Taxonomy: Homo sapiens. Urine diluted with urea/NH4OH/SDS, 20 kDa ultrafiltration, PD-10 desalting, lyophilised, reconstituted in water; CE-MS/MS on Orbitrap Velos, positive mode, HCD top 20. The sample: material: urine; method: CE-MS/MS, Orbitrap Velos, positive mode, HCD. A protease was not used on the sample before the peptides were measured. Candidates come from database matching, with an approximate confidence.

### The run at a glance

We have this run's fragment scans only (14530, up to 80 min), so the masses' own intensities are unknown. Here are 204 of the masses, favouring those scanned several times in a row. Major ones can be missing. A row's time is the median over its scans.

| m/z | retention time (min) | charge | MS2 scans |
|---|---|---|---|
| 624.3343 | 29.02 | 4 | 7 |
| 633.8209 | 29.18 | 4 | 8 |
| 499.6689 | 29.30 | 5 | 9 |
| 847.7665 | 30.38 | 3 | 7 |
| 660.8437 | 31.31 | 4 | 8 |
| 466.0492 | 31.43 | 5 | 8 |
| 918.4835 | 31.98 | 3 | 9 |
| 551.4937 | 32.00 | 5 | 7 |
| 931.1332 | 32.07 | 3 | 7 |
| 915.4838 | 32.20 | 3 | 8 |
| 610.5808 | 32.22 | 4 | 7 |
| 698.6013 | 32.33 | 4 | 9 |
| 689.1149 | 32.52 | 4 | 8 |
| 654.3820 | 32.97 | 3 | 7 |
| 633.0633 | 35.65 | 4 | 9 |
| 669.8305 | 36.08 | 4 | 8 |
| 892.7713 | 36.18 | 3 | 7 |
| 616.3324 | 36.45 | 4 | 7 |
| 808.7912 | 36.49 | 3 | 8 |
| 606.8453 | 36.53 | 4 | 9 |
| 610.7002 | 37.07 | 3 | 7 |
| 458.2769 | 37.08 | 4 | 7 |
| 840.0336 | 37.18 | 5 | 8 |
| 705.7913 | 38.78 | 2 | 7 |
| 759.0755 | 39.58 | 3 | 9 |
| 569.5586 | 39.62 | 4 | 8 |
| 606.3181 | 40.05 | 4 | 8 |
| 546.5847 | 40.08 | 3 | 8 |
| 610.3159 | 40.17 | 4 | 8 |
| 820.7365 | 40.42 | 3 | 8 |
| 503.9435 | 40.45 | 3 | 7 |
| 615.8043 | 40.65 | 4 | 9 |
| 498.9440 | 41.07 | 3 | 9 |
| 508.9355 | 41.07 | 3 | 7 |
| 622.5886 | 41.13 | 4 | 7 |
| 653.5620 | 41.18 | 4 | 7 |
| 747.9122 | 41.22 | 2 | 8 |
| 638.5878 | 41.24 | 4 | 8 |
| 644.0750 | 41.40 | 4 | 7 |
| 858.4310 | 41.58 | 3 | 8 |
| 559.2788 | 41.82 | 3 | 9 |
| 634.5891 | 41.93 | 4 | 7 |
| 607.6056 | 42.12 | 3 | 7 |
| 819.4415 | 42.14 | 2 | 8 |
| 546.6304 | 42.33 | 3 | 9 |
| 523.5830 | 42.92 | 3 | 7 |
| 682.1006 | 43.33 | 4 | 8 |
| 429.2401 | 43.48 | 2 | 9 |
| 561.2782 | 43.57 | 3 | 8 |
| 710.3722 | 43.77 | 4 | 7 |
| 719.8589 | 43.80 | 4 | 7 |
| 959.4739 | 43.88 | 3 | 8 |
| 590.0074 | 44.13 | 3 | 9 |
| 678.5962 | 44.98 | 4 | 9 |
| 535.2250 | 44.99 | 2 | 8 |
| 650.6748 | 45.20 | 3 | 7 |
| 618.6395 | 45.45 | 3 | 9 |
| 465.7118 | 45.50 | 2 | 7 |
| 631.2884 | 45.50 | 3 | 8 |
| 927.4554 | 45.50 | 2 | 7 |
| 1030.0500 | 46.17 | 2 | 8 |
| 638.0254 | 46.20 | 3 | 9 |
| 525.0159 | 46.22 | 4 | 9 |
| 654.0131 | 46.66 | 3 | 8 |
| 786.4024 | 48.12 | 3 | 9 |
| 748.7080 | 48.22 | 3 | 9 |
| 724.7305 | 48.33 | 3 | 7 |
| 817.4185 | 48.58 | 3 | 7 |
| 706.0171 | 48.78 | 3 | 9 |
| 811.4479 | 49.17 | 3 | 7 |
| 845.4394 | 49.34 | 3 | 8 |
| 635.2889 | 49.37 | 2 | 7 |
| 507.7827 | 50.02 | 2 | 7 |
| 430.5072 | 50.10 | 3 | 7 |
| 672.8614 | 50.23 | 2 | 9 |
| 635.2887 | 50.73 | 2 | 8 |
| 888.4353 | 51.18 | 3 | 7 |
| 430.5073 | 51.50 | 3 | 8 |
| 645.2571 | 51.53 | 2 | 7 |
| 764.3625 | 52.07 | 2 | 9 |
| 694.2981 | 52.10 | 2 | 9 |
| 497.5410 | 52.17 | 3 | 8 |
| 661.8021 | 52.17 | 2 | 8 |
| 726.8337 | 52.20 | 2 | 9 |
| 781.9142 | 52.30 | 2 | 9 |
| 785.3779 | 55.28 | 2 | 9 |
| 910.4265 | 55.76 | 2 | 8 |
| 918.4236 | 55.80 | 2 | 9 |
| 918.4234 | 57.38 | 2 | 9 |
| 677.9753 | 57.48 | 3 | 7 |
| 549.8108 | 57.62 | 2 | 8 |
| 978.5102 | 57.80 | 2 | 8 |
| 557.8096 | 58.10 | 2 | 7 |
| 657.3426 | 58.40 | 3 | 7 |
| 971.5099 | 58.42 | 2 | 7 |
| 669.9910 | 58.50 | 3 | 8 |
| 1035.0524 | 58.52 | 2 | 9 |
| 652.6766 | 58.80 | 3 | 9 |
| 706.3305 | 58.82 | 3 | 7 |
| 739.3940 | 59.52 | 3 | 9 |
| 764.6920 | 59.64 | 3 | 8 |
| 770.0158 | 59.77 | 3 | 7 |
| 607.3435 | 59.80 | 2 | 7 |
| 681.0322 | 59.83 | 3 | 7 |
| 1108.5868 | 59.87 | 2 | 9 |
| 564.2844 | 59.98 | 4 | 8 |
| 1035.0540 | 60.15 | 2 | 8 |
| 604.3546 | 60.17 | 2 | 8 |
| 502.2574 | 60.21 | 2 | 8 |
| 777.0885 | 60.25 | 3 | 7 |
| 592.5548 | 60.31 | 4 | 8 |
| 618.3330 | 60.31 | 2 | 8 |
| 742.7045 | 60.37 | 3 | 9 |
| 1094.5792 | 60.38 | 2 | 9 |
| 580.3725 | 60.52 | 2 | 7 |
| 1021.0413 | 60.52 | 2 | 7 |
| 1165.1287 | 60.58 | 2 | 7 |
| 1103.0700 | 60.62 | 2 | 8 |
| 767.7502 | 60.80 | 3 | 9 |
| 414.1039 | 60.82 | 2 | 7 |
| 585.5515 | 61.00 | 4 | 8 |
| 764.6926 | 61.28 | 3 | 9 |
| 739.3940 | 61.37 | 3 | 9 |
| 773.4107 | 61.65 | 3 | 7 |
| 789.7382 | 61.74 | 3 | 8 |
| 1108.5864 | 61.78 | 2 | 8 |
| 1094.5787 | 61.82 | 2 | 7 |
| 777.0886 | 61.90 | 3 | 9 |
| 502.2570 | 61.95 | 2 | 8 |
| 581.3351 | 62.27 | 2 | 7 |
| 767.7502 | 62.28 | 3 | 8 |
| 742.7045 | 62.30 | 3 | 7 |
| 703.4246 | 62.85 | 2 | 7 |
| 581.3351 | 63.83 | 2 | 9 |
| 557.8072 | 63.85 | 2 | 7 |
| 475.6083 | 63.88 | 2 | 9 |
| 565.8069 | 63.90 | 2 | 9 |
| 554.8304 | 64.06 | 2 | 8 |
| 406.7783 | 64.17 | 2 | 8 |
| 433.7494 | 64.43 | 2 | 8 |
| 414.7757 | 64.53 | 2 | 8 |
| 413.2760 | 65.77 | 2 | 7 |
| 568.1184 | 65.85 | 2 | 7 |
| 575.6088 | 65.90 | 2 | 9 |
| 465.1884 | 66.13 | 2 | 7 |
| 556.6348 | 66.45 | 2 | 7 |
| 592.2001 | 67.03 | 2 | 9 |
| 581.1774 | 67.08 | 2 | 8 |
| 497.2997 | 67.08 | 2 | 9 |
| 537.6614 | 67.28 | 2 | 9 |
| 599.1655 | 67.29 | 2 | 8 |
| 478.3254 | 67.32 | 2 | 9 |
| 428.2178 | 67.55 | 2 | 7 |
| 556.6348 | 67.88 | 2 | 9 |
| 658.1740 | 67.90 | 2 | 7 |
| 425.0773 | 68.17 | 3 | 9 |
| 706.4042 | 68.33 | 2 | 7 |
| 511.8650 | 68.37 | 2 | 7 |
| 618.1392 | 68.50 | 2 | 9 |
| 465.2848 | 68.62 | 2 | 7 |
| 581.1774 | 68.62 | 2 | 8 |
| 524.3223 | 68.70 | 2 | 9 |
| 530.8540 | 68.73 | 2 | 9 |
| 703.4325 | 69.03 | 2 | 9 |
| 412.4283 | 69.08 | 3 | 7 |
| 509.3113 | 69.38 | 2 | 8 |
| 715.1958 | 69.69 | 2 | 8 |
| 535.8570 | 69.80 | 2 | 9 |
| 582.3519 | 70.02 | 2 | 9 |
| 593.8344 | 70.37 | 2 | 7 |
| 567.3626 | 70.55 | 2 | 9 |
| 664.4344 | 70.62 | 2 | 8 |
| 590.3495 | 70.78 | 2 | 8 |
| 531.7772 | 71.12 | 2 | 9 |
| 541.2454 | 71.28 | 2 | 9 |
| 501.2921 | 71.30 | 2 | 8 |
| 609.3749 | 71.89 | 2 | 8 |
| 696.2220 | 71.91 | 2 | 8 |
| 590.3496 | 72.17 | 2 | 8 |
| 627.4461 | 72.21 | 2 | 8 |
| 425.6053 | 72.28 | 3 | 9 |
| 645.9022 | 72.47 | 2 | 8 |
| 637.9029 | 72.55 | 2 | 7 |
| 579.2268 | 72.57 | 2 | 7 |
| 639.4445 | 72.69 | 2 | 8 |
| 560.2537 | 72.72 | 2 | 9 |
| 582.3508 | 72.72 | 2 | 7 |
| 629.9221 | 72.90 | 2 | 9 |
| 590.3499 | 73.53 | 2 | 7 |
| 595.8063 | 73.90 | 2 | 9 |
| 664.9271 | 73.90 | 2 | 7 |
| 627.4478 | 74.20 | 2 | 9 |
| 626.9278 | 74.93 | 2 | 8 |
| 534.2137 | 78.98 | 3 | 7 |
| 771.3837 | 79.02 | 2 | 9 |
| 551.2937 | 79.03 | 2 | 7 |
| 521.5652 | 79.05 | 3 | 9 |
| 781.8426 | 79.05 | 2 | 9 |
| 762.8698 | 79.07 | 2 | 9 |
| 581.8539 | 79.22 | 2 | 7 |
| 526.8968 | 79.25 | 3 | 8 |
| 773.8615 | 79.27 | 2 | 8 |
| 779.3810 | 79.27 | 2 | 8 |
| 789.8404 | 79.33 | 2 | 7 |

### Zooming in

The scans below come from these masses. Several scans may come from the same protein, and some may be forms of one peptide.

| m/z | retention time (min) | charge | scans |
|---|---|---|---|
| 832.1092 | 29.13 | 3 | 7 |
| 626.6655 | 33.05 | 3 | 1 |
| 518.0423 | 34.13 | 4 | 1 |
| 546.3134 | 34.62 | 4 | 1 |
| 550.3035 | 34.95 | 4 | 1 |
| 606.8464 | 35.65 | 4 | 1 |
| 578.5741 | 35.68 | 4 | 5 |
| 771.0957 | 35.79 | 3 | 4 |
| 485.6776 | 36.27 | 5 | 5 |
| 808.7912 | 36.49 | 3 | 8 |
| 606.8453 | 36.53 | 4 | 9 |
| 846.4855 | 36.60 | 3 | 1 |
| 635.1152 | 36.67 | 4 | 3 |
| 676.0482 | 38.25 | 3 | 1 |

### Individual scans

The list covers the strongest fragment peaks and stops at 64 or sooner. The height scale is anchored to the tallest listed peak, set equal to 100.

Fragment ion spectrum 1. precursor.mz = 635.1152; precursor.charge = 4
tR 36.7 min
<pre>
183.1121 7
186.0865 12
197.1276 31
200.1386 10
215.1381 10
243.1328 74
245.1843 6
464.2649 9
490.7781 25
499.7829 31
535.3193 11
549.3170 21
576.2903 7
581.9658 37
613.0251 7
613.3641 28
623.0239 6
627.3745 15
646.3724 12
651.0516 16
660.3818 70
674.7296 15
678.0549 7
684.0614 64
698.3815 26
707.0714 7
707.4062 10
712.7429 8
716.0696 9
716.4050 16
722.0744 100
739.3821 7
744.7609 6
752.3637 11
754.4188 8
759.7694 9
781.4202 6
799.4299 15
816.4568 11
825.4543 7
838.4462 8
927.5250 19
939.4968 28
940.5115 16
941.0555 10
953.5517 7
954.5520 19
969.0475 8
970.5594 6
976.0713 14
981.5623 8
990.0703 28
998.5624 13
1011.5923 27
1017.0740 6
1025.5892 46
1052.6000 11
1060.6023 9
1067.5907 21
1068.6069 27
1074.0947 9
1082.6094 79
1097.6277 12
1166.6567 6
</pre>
Match: LLREGETKAVKTVRTPGAAANLEL [almost certain, 99%]
Fragment ions: int AN = 186.09, int KA = 200.14, y2-H2O = 243.13, b8++ = 464.26, b9-H2O++ = 490.78, b9++ = 499.78, b10++ = 549.32, b17+++ = 613.03, b11++ = 613.36, b19+++ = 660.38, b20+++ = 684.06, b6 = 698.38, b21+++ = 722.07, b22+++ = 759.77, b7-H2O = 781.42, b7 = 799.43, b8 = 927.53, b18++ = 954.55, a9 = 970.56, b19-NH3++ = 981.56, b19++ = 990.07, b9 = 998.56, b20-NH3++ = 1017.07, b20++ = 1025.59, b21-NH3++ = 1074.09, b21++ = 1082.61, b10 = 1097.63

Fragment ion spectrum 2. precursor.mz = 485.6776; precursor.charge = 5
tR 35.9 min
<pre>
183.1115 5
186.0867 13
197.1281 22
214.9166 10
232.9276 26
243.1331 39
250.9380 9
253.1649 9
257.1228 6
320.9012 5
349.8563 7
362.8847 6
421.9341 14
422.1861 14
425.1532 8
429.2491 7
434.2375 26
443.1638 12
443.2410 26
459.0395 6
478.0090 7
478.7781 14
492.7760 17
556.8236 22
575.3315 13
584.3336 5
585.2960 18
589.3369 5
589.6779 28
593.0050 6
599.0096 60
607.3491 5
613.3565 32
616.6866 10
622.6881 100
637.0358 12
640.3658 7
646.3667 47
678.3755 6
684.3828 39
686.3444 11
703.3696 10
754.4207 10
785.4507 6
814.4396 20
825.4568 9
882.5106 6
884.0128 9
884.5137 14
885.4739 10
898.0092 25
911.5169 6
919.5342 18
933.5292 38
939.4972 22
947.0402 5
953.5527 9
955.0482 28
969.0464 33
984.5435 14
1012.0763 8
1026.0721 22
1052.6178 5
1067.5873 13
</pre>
Relative to scan 1, the neutral mass is about 113.08 Da lighter. Shifted by that mass, divided by the ion's charge: that scan's b6 to 585.30 (b5 here), b7 to 686.34 (b6 here), b8 to 814.44 (b7 here), b9 to 885.47 (b8 here), b9++ to 443.24 (b8++ here).
Match: LREGETKAVKTVRTPGAAANLEL [almost certain, 99%]
Fragment ions: int AN = 186.09, y2-H2O = 243.13, b2-NH3 = 253.16, int AAN = 257.12, b8-H2O++ = 434.24, b8++ = 443.24, b9++ = 492.78, b10++ = 556.82, b16+++ = 575.33, b5 = 585.30, b17+++ = 599.01, b11++ = 607.35, b18+++ = 622.69, b19+++ = 646.37, b20+++ = 684.38, b6 = 686.34, b14++ = 785.45, b7 = 814.44, b8 = 885.47, b17++ = 898.01, b18++ = 933.53, b19++ = 969.05, b9 = 984.54, b20++ = 1026.07

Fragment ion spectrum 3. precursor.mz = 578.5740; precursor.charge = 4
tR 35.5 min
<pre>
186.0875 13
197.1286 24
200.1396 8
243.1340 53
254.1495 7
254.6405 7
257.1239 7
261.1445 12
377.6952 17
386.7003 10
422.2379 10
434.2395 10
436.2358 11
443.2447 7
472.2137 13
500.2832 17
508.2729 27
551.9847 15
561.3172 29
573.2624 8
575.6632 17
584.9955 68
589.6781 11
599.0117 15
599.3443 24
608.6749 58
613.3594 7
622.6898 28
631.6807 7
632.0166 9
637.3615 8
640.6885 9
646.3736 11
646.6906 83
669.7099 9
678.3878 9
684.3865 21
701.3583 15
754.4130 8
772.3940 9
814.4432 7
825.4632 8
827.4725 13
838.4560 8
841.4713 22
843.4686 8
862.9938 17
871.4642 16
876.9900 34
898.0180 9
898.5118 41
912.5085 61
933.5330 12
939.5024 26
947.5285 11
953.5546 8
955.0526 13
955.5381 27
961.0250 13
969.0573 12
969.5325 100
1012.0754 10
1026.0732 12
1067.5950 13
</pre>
Relative to scan 2, this peptide measures about 113.08 Da lighter. Shifted by that mass, divided by the ion's charge: that scan's b5 to 472.21 (b4 here), b6 to 573.26 (b5 here), b7 to 701.36 (b6 here), b8 to 772.39 (b7 here), b8++ to 386.70 (b7++ here).
Match: REGETKAVKTVRTPGAAANLEL [almost certain, 99%]
Fragment ions: int AN = 186.09, int KA = 200.14, y2-H2O = 243.13, int AAN = 257.12, y2 = 261.14, b7-H2O++ = 377.70, b7++ = 386.70, b8++ = 436.24, b4 = 472.21, b9++ = 500.28, b16+++ = 561.32, b5 = 573.26, b17+++ = 585.00, b18+++ = 608.67, b19+++ = 646.69, b12++ = 678.39, b20+++ = 684.39, b6 = 701.36, b7 = 772.39, b16++ = 841.47, a8 = 843.47, b8 = 871.46, b17++ = 876.99, b18++ = 912.51, b19-NH3++ = 961.03, b19++ = 969.53, b20++ = 1026.07

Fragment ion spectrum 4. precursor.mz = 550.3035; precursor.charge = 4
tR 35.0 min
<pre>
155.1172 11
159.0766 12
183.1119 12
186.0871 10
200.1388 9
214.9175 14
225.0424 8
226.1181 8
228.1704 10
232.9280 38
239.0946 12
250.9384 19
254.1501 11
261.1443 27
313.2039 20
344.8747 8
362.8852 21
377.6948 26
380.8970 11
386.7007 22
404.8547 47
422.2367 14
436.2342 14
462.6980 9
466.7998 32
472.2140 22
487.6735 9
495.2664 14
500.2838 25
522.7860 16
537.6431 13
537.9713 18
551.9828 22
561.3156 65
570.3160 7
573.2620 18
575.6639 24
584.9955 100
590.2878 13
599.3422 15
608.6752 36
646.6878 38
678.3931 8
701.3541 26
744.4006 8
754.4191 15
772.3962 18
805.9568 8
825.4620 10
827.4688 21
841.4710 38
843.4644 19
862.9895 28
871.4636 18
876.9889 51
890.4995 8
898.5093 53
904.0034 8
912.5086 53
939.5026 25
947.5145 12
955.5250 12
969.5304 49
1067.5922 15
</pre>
Relative to scan 3, the neutral mass is about 113.08 Da lighter. Recurring here: that scan's b16++, b16+++, b17++, b17+++, b18++, b18+++, b19++ and b19+++.
Match: REGETKAVKTVRTPGAAANLE [almost certain, 99%]
Fragment ions: int AN = 186.09, int KA = 200.14, int PGA = 226.12, int VK = 228.17, y2 = 261.14, b7-H2O++ = 377.69, b7++ = 386.70, b8++ = 436.23, b4 = 472.21, b9++ = 500.28, b15+++ = 537.64, b16+++ = 561.32, b5 = 573.26, b17+++ = 585.00, b18+++ = 608.68, b19+++ = 646.69, b12++ = 678.39, b6 = 701.35, a7 = 744.40, b7 = 772.40, b15++ = 805.96, b16++ = 841.47, a8 = 843.46, b8 = 871.46, b17++ = 876.99, b18-NH3++ = 904.00, b18++ = 912.51, b19++ = 969.53

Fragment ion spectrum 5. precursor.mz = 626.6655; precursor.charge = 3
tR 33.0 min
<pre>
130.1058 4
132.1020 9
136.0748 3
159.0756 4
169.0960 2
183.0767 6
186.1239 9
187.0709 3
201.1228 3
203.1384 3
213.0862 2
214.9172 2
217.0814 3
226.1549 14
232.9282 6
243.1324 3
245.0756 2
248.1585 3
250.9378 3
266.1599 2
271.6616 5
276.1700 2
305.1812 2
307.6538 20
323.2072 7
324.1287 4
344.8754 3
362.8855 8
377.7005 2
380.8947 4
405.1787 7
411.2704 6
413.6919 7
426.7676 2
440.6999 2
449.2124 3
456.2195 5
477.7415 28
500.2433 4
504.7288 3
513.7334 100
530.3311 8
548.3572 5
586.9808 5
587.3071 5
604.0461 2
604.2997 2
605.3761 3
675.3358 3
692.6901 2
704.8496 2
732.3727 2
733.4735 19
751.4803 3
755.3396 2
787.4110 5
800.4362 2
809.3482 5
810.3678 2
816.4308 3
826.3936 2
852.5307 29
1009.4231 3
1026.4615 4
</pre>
Match: [Acetyl]-SAPDEGRRDPPKPKGKT [highly likely, 90%]
Fragment ions: int EG-CO = 159.08, int AP = 169.10, b2-H2O = 183.08, int KG = 186.12, int EG = 187.07, int PD = 213.09, int DE-CO = 217.08, int PK = 226.15, int DE = 245.08, y2 = 248.16, y3 = 305.18, int PPK = 323.21, int KPKG = 411.27, y8++ = 426.77, b8++ = 456.22, b9-H2O++ = 504.73, b9++ = 513.73, y5 = 530.33, int PPKPK = 548.36, int PPKPKG = 605.38, b7 = 755.34, b14++ = 787.41, y8 = 852.53, b9-NH3 = 1009.42, b9 = 1026.46

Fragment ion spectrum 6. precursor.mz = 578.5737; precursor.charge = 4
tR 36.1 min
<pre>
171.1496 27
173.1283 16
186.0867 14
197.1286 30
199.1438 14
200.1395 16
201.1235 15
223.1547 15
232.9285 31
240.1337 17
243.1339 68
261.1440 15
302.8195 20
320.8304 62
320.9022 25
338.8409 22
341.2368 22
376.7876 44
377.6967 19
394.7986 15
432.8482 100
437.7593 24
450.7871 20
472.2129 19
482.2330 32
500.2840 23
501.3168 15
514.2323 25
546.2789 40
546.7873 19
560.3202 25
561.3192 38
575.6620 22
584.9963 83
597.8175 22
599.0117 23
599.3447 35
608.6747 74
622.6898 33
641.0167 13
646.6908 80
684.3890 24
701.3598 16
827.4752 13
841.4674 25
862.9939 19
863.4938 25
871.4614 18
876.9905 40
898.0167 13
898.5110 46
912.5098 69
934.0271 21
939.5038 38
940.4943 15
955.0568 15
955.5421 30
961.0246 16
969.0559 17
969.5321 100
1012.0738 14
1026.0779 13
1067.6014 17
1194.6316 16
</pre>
Same precursor as scan 3. Shared peaks include that scan's b17+++, b18++, b18+++, b19++, b19+++, b20++, b20+++ and y2.
Match: REGETKAVKTVRTPGAAANLEL [highly likely, 90%]
Fragment ions: int TV-CO = 173.13, int AN = 186.09, int KA = 200.14, int TV = 201.12, y2-H2O = 243.13, y2 = 261.14, b7-H2O++ = 377.70, b4 = 472.21, int PGAAAN = 482.23, b9++ = 500.28, b16+++ = 561.32, b17+++ = 585.00, b18+++ = 608.67, b19+++ = 646.69, b20+++ = 684.39, b6 = 701.36, b16++ = 841.47, b8 = 871.46, b17++ = 876.99, b18++ = 912.51, b19-NH3++ = 961.02, b19++ = 969.53, b20++ = 1026.08

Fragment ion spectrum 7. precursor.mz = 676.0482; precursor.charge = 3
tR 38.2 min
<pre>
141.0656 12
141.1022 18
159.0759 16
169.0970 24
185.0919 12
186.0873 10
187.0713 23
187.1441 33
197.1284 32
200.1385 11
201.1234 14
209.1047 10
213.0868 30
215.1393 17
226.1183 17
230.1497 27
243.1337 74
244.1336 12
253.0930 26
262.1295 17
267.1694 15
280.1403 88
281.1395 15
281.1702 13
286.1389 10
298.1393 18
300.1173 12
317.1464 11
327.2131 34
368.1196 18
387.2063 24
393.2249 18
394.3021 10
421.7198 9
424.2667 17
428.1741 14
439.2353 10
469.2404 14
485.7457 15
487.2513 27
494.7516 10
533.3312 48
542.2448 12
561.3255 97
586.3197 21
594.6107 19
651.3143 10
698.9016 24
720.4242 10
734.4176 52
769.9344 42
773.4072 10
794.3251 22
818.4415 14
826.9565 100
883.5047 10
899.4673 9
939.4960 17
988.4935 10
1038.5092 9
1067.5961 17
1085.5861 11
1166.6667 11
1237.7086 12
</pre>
Relative to scan 6, the neutral mass is about 285.14 Da lighter. Moved by the same mass, divided by the ion's charge: scan 6's b4 to 187.07 (b2 here), b8 to 586.32 (b6 here), b16++ to 698.90 (b14++ here), b17++ to 734.42 (b15++ here), b18++ to 769.93 (b16++ here).
Match: GETKAVKTVRTPGAAANLEL [highly likely, 90%]
Fragment ions: a2 = 159.08, b2 = 187.07, int PGA = 226.12, y2-H2O = 243.13, b5-H2O = 469.24, b5 = 487.25, b6 = 586.32, b14++ = 698.90, b15++ = 734.42, b16++ = 769.93, b17-NH3++ = 818.44, b17++ = 826.96, b18++ = 883.50

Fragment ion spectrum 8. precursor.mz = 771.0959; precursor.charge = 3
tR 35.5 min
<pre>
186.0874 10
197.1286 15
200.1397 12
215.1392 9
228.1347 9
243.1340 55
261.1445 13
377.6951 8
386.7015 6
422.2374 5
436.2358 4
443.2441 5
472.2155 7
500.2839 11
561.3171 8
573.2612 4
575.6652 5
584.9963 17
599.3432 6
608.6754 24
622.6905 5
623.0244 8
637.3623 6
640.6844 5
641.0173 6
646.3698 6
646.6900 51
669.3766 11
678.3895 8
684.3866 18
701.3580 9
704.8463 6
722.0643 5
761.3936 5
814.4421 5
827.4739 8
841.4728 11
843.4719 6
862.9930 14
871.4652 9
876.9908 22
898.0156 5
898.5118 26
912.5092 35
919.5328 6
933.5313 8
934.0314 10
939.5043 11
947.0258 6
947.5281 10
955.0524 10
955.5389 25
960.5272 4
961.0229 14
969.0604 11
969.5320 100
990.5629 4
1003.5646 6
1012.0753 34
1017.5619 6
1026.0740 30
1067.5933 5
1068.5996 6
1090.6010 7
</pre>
The same neutral mass as scan 6, in a different charge state. The peaks in common include that scan's b8, b9++, b16++, b17++, b18++, b19++, b20++ and y2.
Match: REGETKAVKTVRTPGAAANLEL [almost certain, 99%]
Fragment ions: int AN = 186.09, int KA = 200.14, int NL = 228.13, y2-H2O = 243.13, y2 = 261.14, b7-H2O++ = 377.70, b7++ = 386.70, b8++ = 436.24, b4 = 472.22, b9++ = 500.28, b5 = 573.26, b12++ = 678.39, b6 = 701.36, b16++ = 841.47, a8 = 843.47, b8 = 871.47, b17++ = 876.99, b18++ = 912.51, b19-H2O++ = 960.53, b19-NH3++ = 961.02, b19++ = 969.53, b20-NH3++ = 1017.56, b20++ = 1026.07, b21++ = 1090.60

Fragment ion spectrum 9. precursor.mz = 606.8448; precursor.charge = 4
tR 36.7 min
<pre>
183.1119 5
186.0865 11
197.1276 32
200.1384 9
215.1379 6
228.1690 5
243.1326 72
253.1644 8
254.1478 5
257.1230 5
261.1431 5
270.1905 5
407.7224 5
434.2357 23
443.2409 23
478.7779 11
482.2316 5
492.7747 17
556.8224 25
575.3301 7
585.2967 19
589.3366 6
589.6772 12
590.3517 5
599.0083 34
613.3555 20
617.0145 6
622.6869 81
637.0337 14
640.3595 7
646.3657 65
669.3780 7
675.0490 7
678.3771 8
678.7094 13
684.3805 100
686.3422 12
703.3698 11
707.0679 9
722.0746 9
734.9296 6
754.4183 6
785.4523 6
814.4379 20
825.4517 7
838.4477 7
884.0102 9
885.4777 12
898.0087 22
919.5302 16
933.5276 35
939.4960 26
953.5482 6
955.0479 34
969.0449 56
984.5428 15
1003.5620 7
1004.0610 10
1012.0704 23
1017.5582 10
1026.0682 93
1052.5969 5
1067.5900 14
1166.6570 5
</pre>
The same neutral mass as scan 2, at another charge. Recurring here: that scan's b17++, b17+++, b18++, b18+++, b19++, b19+++, b20++ and b20+++.
Match: LREGETKAVKTVRTPGAAANLEL [almost certain, 99%]
Fragment ions: int AN = 186.09, int KA = 200.14, int VK = 228.17, y2-H2O = 243.13, b2-NH3 = 253.16, int AAN = 257.12, y2 = 261.14, b2 = 270.19, b7++ = 407.72, b8-H2O++ = 434.24, b8++ = 443.24, int PGAAAN = 482.23, b9++ = 492.77, b10++ = 556.82, b16+++ = 575.33, b5 = 585.30, b17+++ = 599.01, b18+++ = 622.69, b19+++ = 646.37, b20+++ = 684.38, b6 = 686.34, b21+++ = 722.07, b13++ = 734.93, b14++ = 785.45, b7 = 814.44, b8 = 885.48, b17++ = 898.01, b18++ = 933.53, b19++ = 969.04, b9 = 984.54, b20-NH3++ = 1017.56, b20++ = 1026.07

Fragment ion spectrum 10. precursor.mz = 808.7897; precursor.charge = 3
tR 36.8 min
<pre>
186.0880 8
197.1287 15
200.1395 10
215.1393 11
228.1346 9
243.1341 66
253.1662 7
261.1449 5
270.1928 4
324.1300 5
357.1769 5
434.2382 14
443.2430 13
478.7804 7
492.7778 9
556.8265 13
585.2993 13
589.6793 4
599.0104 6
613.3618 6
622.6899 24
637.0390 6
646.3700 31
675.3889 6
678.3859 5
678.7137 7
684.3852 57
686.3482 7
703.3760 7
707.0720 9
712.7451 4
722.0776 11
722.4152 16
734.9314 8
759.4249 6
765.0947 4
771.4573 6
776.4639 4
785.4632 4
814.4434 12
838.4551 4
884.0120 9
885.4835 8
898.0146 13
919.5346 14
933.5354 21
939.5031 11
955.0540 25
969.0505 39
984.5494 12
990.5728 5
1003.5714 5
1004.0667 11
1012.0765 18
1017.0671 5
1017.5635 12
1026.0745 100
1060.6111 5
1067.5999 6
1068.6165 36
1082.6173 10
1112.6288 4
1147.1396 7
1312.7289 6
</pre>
The same neutral mass as scan 9, at another charge and at about the same time. Shared peaks include that scan's b10++, b13++, b14++, b17++, b18++, b19++, b20++ and y2.
Match: LREGETKAVKTVRTPGAAANLEL [almost certain, 99%]
Fragment ions: int AN = 186.09, int KA = 200.14, int NL = 228.13, y2-H2O = 243.13, b2-NH3 = 253.17, y2 = 261.14, b2 = 270.19, int NLE = 357.18, b8-H2O++ = 434.24, b8++ = 443.24, b9++ = 492.78, b10++ = 556.83, b5 = 585.30, b6 = 686.35, b13++ = 734.93, b14++ = 785.46, b7 = 814.44, b8 = 885.48, b17++ = 898.01, b18++ = 933.54, b19++ = 969.05, b9 = 984.55, b20-H2O++ = 1017.07, b20-NH3++ = 1017.56, b20++ = 1026.07, b21++ = 1082.62, b22++ = 1147.14, y13 = 1312.73

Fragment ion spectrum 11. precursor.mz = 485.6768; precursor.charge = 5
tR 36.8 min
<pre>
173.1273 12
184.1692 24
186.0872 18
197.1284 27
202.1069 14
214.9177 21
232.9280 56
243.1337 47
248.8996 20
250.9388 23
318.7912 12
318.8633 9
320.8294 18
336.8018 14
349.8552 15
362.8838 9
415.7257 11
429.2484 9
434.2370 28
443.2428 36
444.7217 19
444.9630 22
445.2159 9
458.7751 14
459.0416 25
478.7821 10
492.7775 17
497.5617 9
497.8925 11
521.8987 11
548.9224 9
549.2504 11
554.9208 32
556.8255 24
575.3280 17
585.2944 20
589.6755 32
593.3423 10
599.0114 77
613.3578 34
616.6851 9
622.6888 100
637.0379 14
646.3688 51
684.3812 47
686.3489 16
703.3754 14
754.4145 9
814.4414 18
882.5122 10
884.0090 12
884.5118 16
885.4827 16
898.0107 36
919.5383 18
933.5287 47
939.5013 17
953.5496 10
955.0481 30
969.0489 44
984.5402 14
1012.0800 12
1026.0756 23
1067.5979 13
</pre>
Same neutral mass as scan 10, at another charge and at about the same time. Shared peaks include that scan's b8++, b9, b9++, b10++, b17++, b18++, b19++ and b20++.
Match: LREGETKAVKTVRTPGAAANLEL [almost certain, 99%]
Fragment ions: int AN = 186.09, y2-H2O = 243.13, b8-H2O++ = 434.24, b8++ = 443.24, b9++ = 492.78, b10++ = 556.83, b16+++ = 575.33, b5 = 585.29, b17+++ = 599.01, b18+++ = 622.69, b19+++ = 646.37, b20+++ = 684.38, b6 = 686.35, b7 = 814.44, b8 = 885.48, b17++ = 898.01, b18++ = 933.53, b19++ = 969.05, b9 = 984.54, b20++ = 1026.08

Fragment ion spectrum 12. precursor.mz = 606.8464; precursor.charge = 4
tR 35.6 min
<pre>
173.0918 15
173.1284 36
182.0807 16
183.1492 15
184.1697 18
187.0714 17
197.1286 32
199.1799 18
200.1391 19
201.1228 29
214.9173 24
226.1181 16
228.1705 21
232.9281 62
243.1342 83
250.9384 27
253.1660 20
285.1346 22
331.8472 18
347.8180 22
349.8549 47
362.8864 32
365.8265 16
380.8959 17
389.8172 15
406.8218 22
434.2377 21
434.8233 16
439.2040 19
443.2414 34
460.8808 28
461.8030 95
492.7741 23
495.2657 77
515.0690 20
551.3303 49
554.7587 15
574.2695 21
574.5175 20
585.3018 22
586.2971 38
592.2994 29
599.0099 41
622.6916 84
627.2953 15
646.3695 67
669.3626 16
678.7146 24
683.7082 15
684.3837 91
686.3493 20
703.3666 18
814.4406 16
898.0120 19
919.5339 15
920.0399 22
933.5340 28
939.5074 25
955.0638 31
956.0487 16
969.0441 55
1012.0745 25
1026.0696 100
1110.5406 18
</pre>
Same neutral mass as scan 2, in a different charge state and at about the same time. The peaks in common include that scan's b17++, b17+++, b18++, b18+++, b19++, b19+++, b20++ and b20+++.
Match: LREGETKAVKTVRTPGAAANLEL [highly likely, 90%]
Fragment ions: int PGA = 226.12, y2-H2O = 243.13, b2-NH3 = 253.17, b8-H2O++ = 434.24, b8++ = 443.24, b9++ = 492.77, b5 = 585.30, b17+++ = 599.01, b18+++ = 622.69, b19+++ = 646.37, b20+++ = 684.38, b6 = 686.35, b7 = 814.44, b17++ = 898.01, b18++ = 933.53, b19++ = 969.04, b20++ = 1026.07

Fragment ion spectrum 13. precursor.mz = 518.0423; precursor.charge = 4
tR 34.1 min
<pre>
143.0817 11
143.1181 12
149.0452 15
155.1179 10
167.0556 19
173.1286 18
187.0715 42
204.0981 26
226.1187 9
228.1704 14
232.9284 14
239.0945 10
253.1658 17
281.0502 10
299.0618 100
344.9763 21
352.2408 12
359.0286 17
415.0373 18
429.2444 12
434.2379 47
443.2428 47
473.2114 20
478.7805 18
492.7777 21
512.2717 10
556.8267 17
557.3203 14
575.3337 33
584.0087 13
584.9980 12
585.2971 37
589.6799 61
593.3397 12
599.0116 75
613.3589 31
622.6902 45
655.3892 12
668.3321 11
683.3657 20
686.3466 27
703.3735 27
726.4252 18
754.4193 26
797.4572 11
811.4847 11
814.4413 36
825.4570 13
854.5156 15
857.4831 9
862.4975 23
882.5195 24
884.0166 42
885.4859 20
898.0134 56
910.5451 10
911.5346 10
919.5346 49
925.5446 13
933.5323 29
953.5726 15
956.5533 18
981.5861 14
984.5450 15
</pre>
Against scan 10, this peptide measures about 355.21 Da lighter. The peaks in common include scan 10's b7, b8, b8++, b9, b9++, b10++, b17++ and b18++.
Match: LREGETKAVKTVRTPGAAAN [highly likely, 90%]
Fragment ions: int AA = 143.08, y2-NH3 = 187.07, y2 = 204.10, int PGA = 226.12, int VK = 228.17, b2-NH3 = 253.17, b8-H2O++ = 434.24, b8++ = 443.24, b9++ = 492.78, b10++ = 556.83, b16+++ = 575.33, b5 = 585.30, b17+++ = 599.01, b18+++ = 622.69, b6-H2O = 668.33, b6 = 686.35, b13-NH3++ = 726.43, b7 = 814.44, a8 = 857.48, b16++ = 862.50, b8 = 885.49, b17++ = 898.01, b18++ = 933.53, a9 = 956.55, b9 = 984.55

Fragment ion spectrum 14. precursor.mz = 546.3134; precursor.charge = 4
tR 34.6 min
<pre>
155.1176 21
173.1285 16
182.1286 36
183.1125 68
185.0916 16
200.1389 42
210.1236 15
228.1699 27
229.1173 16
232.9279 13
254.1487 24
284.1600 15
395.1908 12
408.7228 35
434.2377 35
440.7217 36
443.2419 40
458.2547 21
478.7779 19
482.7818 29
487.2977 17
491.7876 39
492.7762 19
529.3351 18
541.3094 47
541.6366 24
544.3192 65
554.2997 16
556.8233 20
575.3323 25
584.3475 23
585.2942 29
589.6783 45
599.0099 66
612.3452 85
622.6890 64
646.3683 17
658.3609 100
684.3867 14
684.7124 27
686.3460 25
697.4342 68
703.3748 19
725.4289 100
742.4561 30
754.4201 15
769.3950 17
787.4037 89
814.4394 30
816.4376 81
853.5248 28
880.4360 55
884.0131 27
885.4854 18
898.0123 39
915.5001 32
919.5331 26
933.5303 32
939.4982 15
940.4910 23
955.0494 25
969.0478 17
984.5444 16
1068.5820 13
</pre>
Compared with scan 13, this peptide measures about 113.08 Da heavier. Recurring here: that scan's b9, b9++, b10++, b16+++, b17++, b17+++, b18++ and b18+++.
Match: LREGETKAVKTVRTPGAAANL [almost certain, 99%]
Fragment ions: y2-NH3 = 229.12, b8-H2O++ = 434.24, b8++ = 443.24, b9++ = 492.78, b10++ = 556.82, b16+++ = 575.33, b5 = 585.29, b17+++ = 599.01, b18+++ = 622.69, b19+++ = 646.37, b20+++ = 684.39, b6 = 686.35, b7 = 814.44, b8 = 885.49, b17++ = 898.01, b18++ = 933.53, b19++ = 969.05, b9 = 984.54

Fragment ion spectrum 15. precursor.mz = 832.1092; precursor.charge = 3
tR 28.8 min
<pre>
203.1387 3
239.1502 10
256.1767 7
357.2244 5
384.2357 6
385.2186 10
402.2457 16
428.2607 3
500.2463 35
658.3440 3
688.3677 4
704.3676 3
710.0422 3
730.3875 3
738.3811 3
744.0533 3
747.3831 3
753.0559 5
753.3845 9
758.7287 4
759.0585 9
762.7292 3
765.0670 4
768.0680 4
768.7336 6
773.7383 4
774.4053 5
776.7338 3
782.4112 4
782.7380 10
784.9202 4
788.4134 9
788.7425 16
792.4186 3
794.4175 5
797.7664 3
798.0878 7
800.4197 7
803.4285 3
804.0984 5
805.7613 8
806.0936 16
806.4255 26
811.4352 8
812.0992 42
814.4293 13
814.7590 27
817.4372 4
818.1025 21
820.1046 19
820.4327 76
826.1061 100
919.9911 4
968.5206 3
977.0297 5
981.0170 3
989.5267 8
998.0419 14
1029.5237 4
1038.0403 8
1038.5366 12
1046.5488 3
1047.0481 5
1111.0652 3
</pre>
Match: VREDRGGRRVHRFQSPAGTEAL [highly likely, 90%]
Fragment ions: y2 = 203.14, b2-NH3 = 239.15, b2 = 256.18, a3 = 357.22, b3 = 385.22, b4 = 500.25, y7 = 658.34, y14++ = 784.92, prec-H2O+++ = 826.11, y17++ = 919.99, y18-NH3++ = 989.53, y18++ = 998.04, y19-H2O++ = 1046.55, y19-NH3++ = 1047.05, y20-H2O++ = 1111.07

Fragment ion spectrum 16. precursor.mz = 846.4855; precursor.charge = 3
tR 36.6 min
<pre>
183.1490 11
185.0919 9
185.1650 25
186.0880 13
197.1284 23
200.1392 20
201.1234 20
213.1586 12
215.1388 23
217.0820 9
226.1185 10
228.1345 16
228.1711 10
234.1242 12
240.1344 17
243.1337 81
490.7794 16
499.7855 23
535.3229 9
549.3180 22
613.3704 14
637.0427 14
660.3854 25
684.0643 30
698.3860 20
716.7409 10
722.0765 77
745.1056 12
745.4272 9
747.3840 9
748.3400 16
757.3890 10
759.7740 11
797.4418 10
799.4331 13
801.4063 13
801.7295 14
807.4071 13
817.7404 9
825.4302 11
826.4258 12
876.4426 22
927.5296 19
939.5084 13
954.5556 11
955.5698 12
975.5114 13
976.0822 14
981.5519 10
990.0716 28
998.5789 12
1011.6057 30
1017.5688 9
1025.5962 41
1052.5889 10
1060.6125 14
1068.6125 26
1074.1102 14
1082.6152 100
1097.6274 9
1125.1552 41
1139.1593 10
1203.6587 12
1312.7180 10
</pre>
Same neutral mass as scan 1, in a different charge state and at about the same time. Shared peaks include scan 1's b9++, b10, b10++, b11++, b18++, b19++, b20++ and b21++.
Match: LLREGETKAVKTVRTPGAAANLEL [almost certain, 99%]
Fragment ions: int PGA = 226.12, y2-H2O = 243.13, b9-H2O++ = 490.78, b9++ = 499.79, b10++ = 549.32, b11++ = 613.37, b6 = 698.39, y16-NH3++ = 797.44, b7 = 799.43, b8 = 927.53, b18++ = 954.56, b9-NH3 = 981.55, b19++ = 990.07, b9 = 998.58, b20++ = 1025.60, b21-NH3++ = 1074.11, b21++ = 1082.62, b10 = 1097.63, b22++ = 1139.16, y13 = 1312.72

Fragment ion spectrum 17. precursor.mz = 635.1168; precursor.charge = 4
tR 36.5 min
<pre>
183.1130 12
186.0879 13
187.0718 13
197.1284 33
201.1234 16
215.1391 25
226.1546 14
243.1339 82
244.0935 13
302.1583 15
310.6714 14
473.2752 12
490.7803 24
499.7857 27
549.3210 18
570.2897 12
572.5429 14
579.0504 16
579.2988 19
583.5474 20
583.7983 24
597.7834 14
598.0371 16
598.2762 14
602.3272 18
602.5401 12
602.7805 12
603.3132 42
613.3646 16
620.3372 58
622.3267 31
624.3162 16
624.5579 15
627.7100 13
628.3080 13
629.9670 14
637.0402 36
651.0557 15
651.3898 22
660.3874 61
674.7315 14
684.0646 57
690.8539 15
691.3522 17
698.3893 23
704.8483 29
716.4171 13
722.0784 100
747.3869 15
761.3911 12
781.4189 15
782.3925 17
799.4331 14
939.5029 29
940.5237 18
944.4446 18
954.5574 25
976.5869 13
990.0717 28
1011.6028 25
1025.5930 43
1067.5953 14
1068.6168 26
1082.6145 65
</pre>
Same neutral mass as scan 16, at another charge and at about the same time. Shared peaks include that scan's b7, b9++, b10++, b11++, b18++, b19++, b20++ and b21++.
Match: LLREGETKAVKTVRTPGAAANLEL [highly likely, 90%]
Fragment ions: int TV-H2O = 183.11, int AN = 186.09, int EG = 187.07, int TV = 201.12, y2-H2O = 243.13, b9-H2O++ = 490.78, b9++ = 499.79, b10++ = 549.32, b11++ = 613.36, b19+++ = 660.39, b20+++ = 684.06, b6 = 698.39, b21+++ = 722.08, b7-H2O = 781.42, b7 = 799.43, b18++ = 954.56, b19++ = 990.07, b20++ = 1025.59, b21++ = 1082.61

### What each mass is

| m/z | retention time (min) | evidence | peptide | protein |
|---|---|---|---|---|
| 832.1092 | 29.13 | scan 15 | VREDRGGRRVHRFQSPAGTEAL | A1BG |
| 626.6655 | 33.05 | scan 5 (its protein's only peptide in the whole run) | [Acetyl]-SAPDEGRRDPPKPKGKT | PLIN4 (rests on one peptide) |
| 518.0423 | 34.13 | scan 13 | LREGETKAVKTVRTPGAAAN | A1BG |
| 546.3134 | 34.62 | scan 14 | LREGETKAVKTVRTPGAAANL | A1BG |
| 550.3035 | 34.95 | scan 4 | REGETKAVKTVRTPGAAANLE | A1BG |
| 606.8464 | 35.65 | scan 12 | LREGETKAVKTVRTPGAAANLEL | A1BG |
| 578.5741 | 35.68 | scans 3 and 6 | REGETKAVKTVRTPGAAANLEL | A1BG |
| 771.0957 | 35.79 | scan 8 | REGETKAVKTVRTPGAAANLEL | A1BG |
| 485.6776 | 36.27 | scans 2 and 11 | LREGETKAVKTVRTPGAAANLEL | A1BG |
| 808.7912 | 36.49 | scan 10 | LREGETKAVKTVRTPGAAANLEL | A1BG |
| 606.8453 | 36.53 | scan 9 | LREGETKAVKTVRTPGAAANLEL | A1BG |
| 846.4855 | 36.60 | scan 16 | LLREGETKAVKTVRTPGAAANLEL | A1BG |
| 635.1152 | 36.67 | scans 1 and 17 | LLREGETKAVKTVRTPGAAANLEL | A1BG |
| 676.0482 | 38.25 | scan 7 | GETKAVKTVRTPGAAANLEL | A1BG |

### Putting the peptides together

- Scans 1, 2, 3, 4, 6, 7, 8, 9, 10, 11, 12, 13, 14, 15, 16 and 17: 8 peptides of Alpha-1B-glycoprotein (A1BG, P04217). These scans cover residues 337-358 and 434-457 of its 495 residues.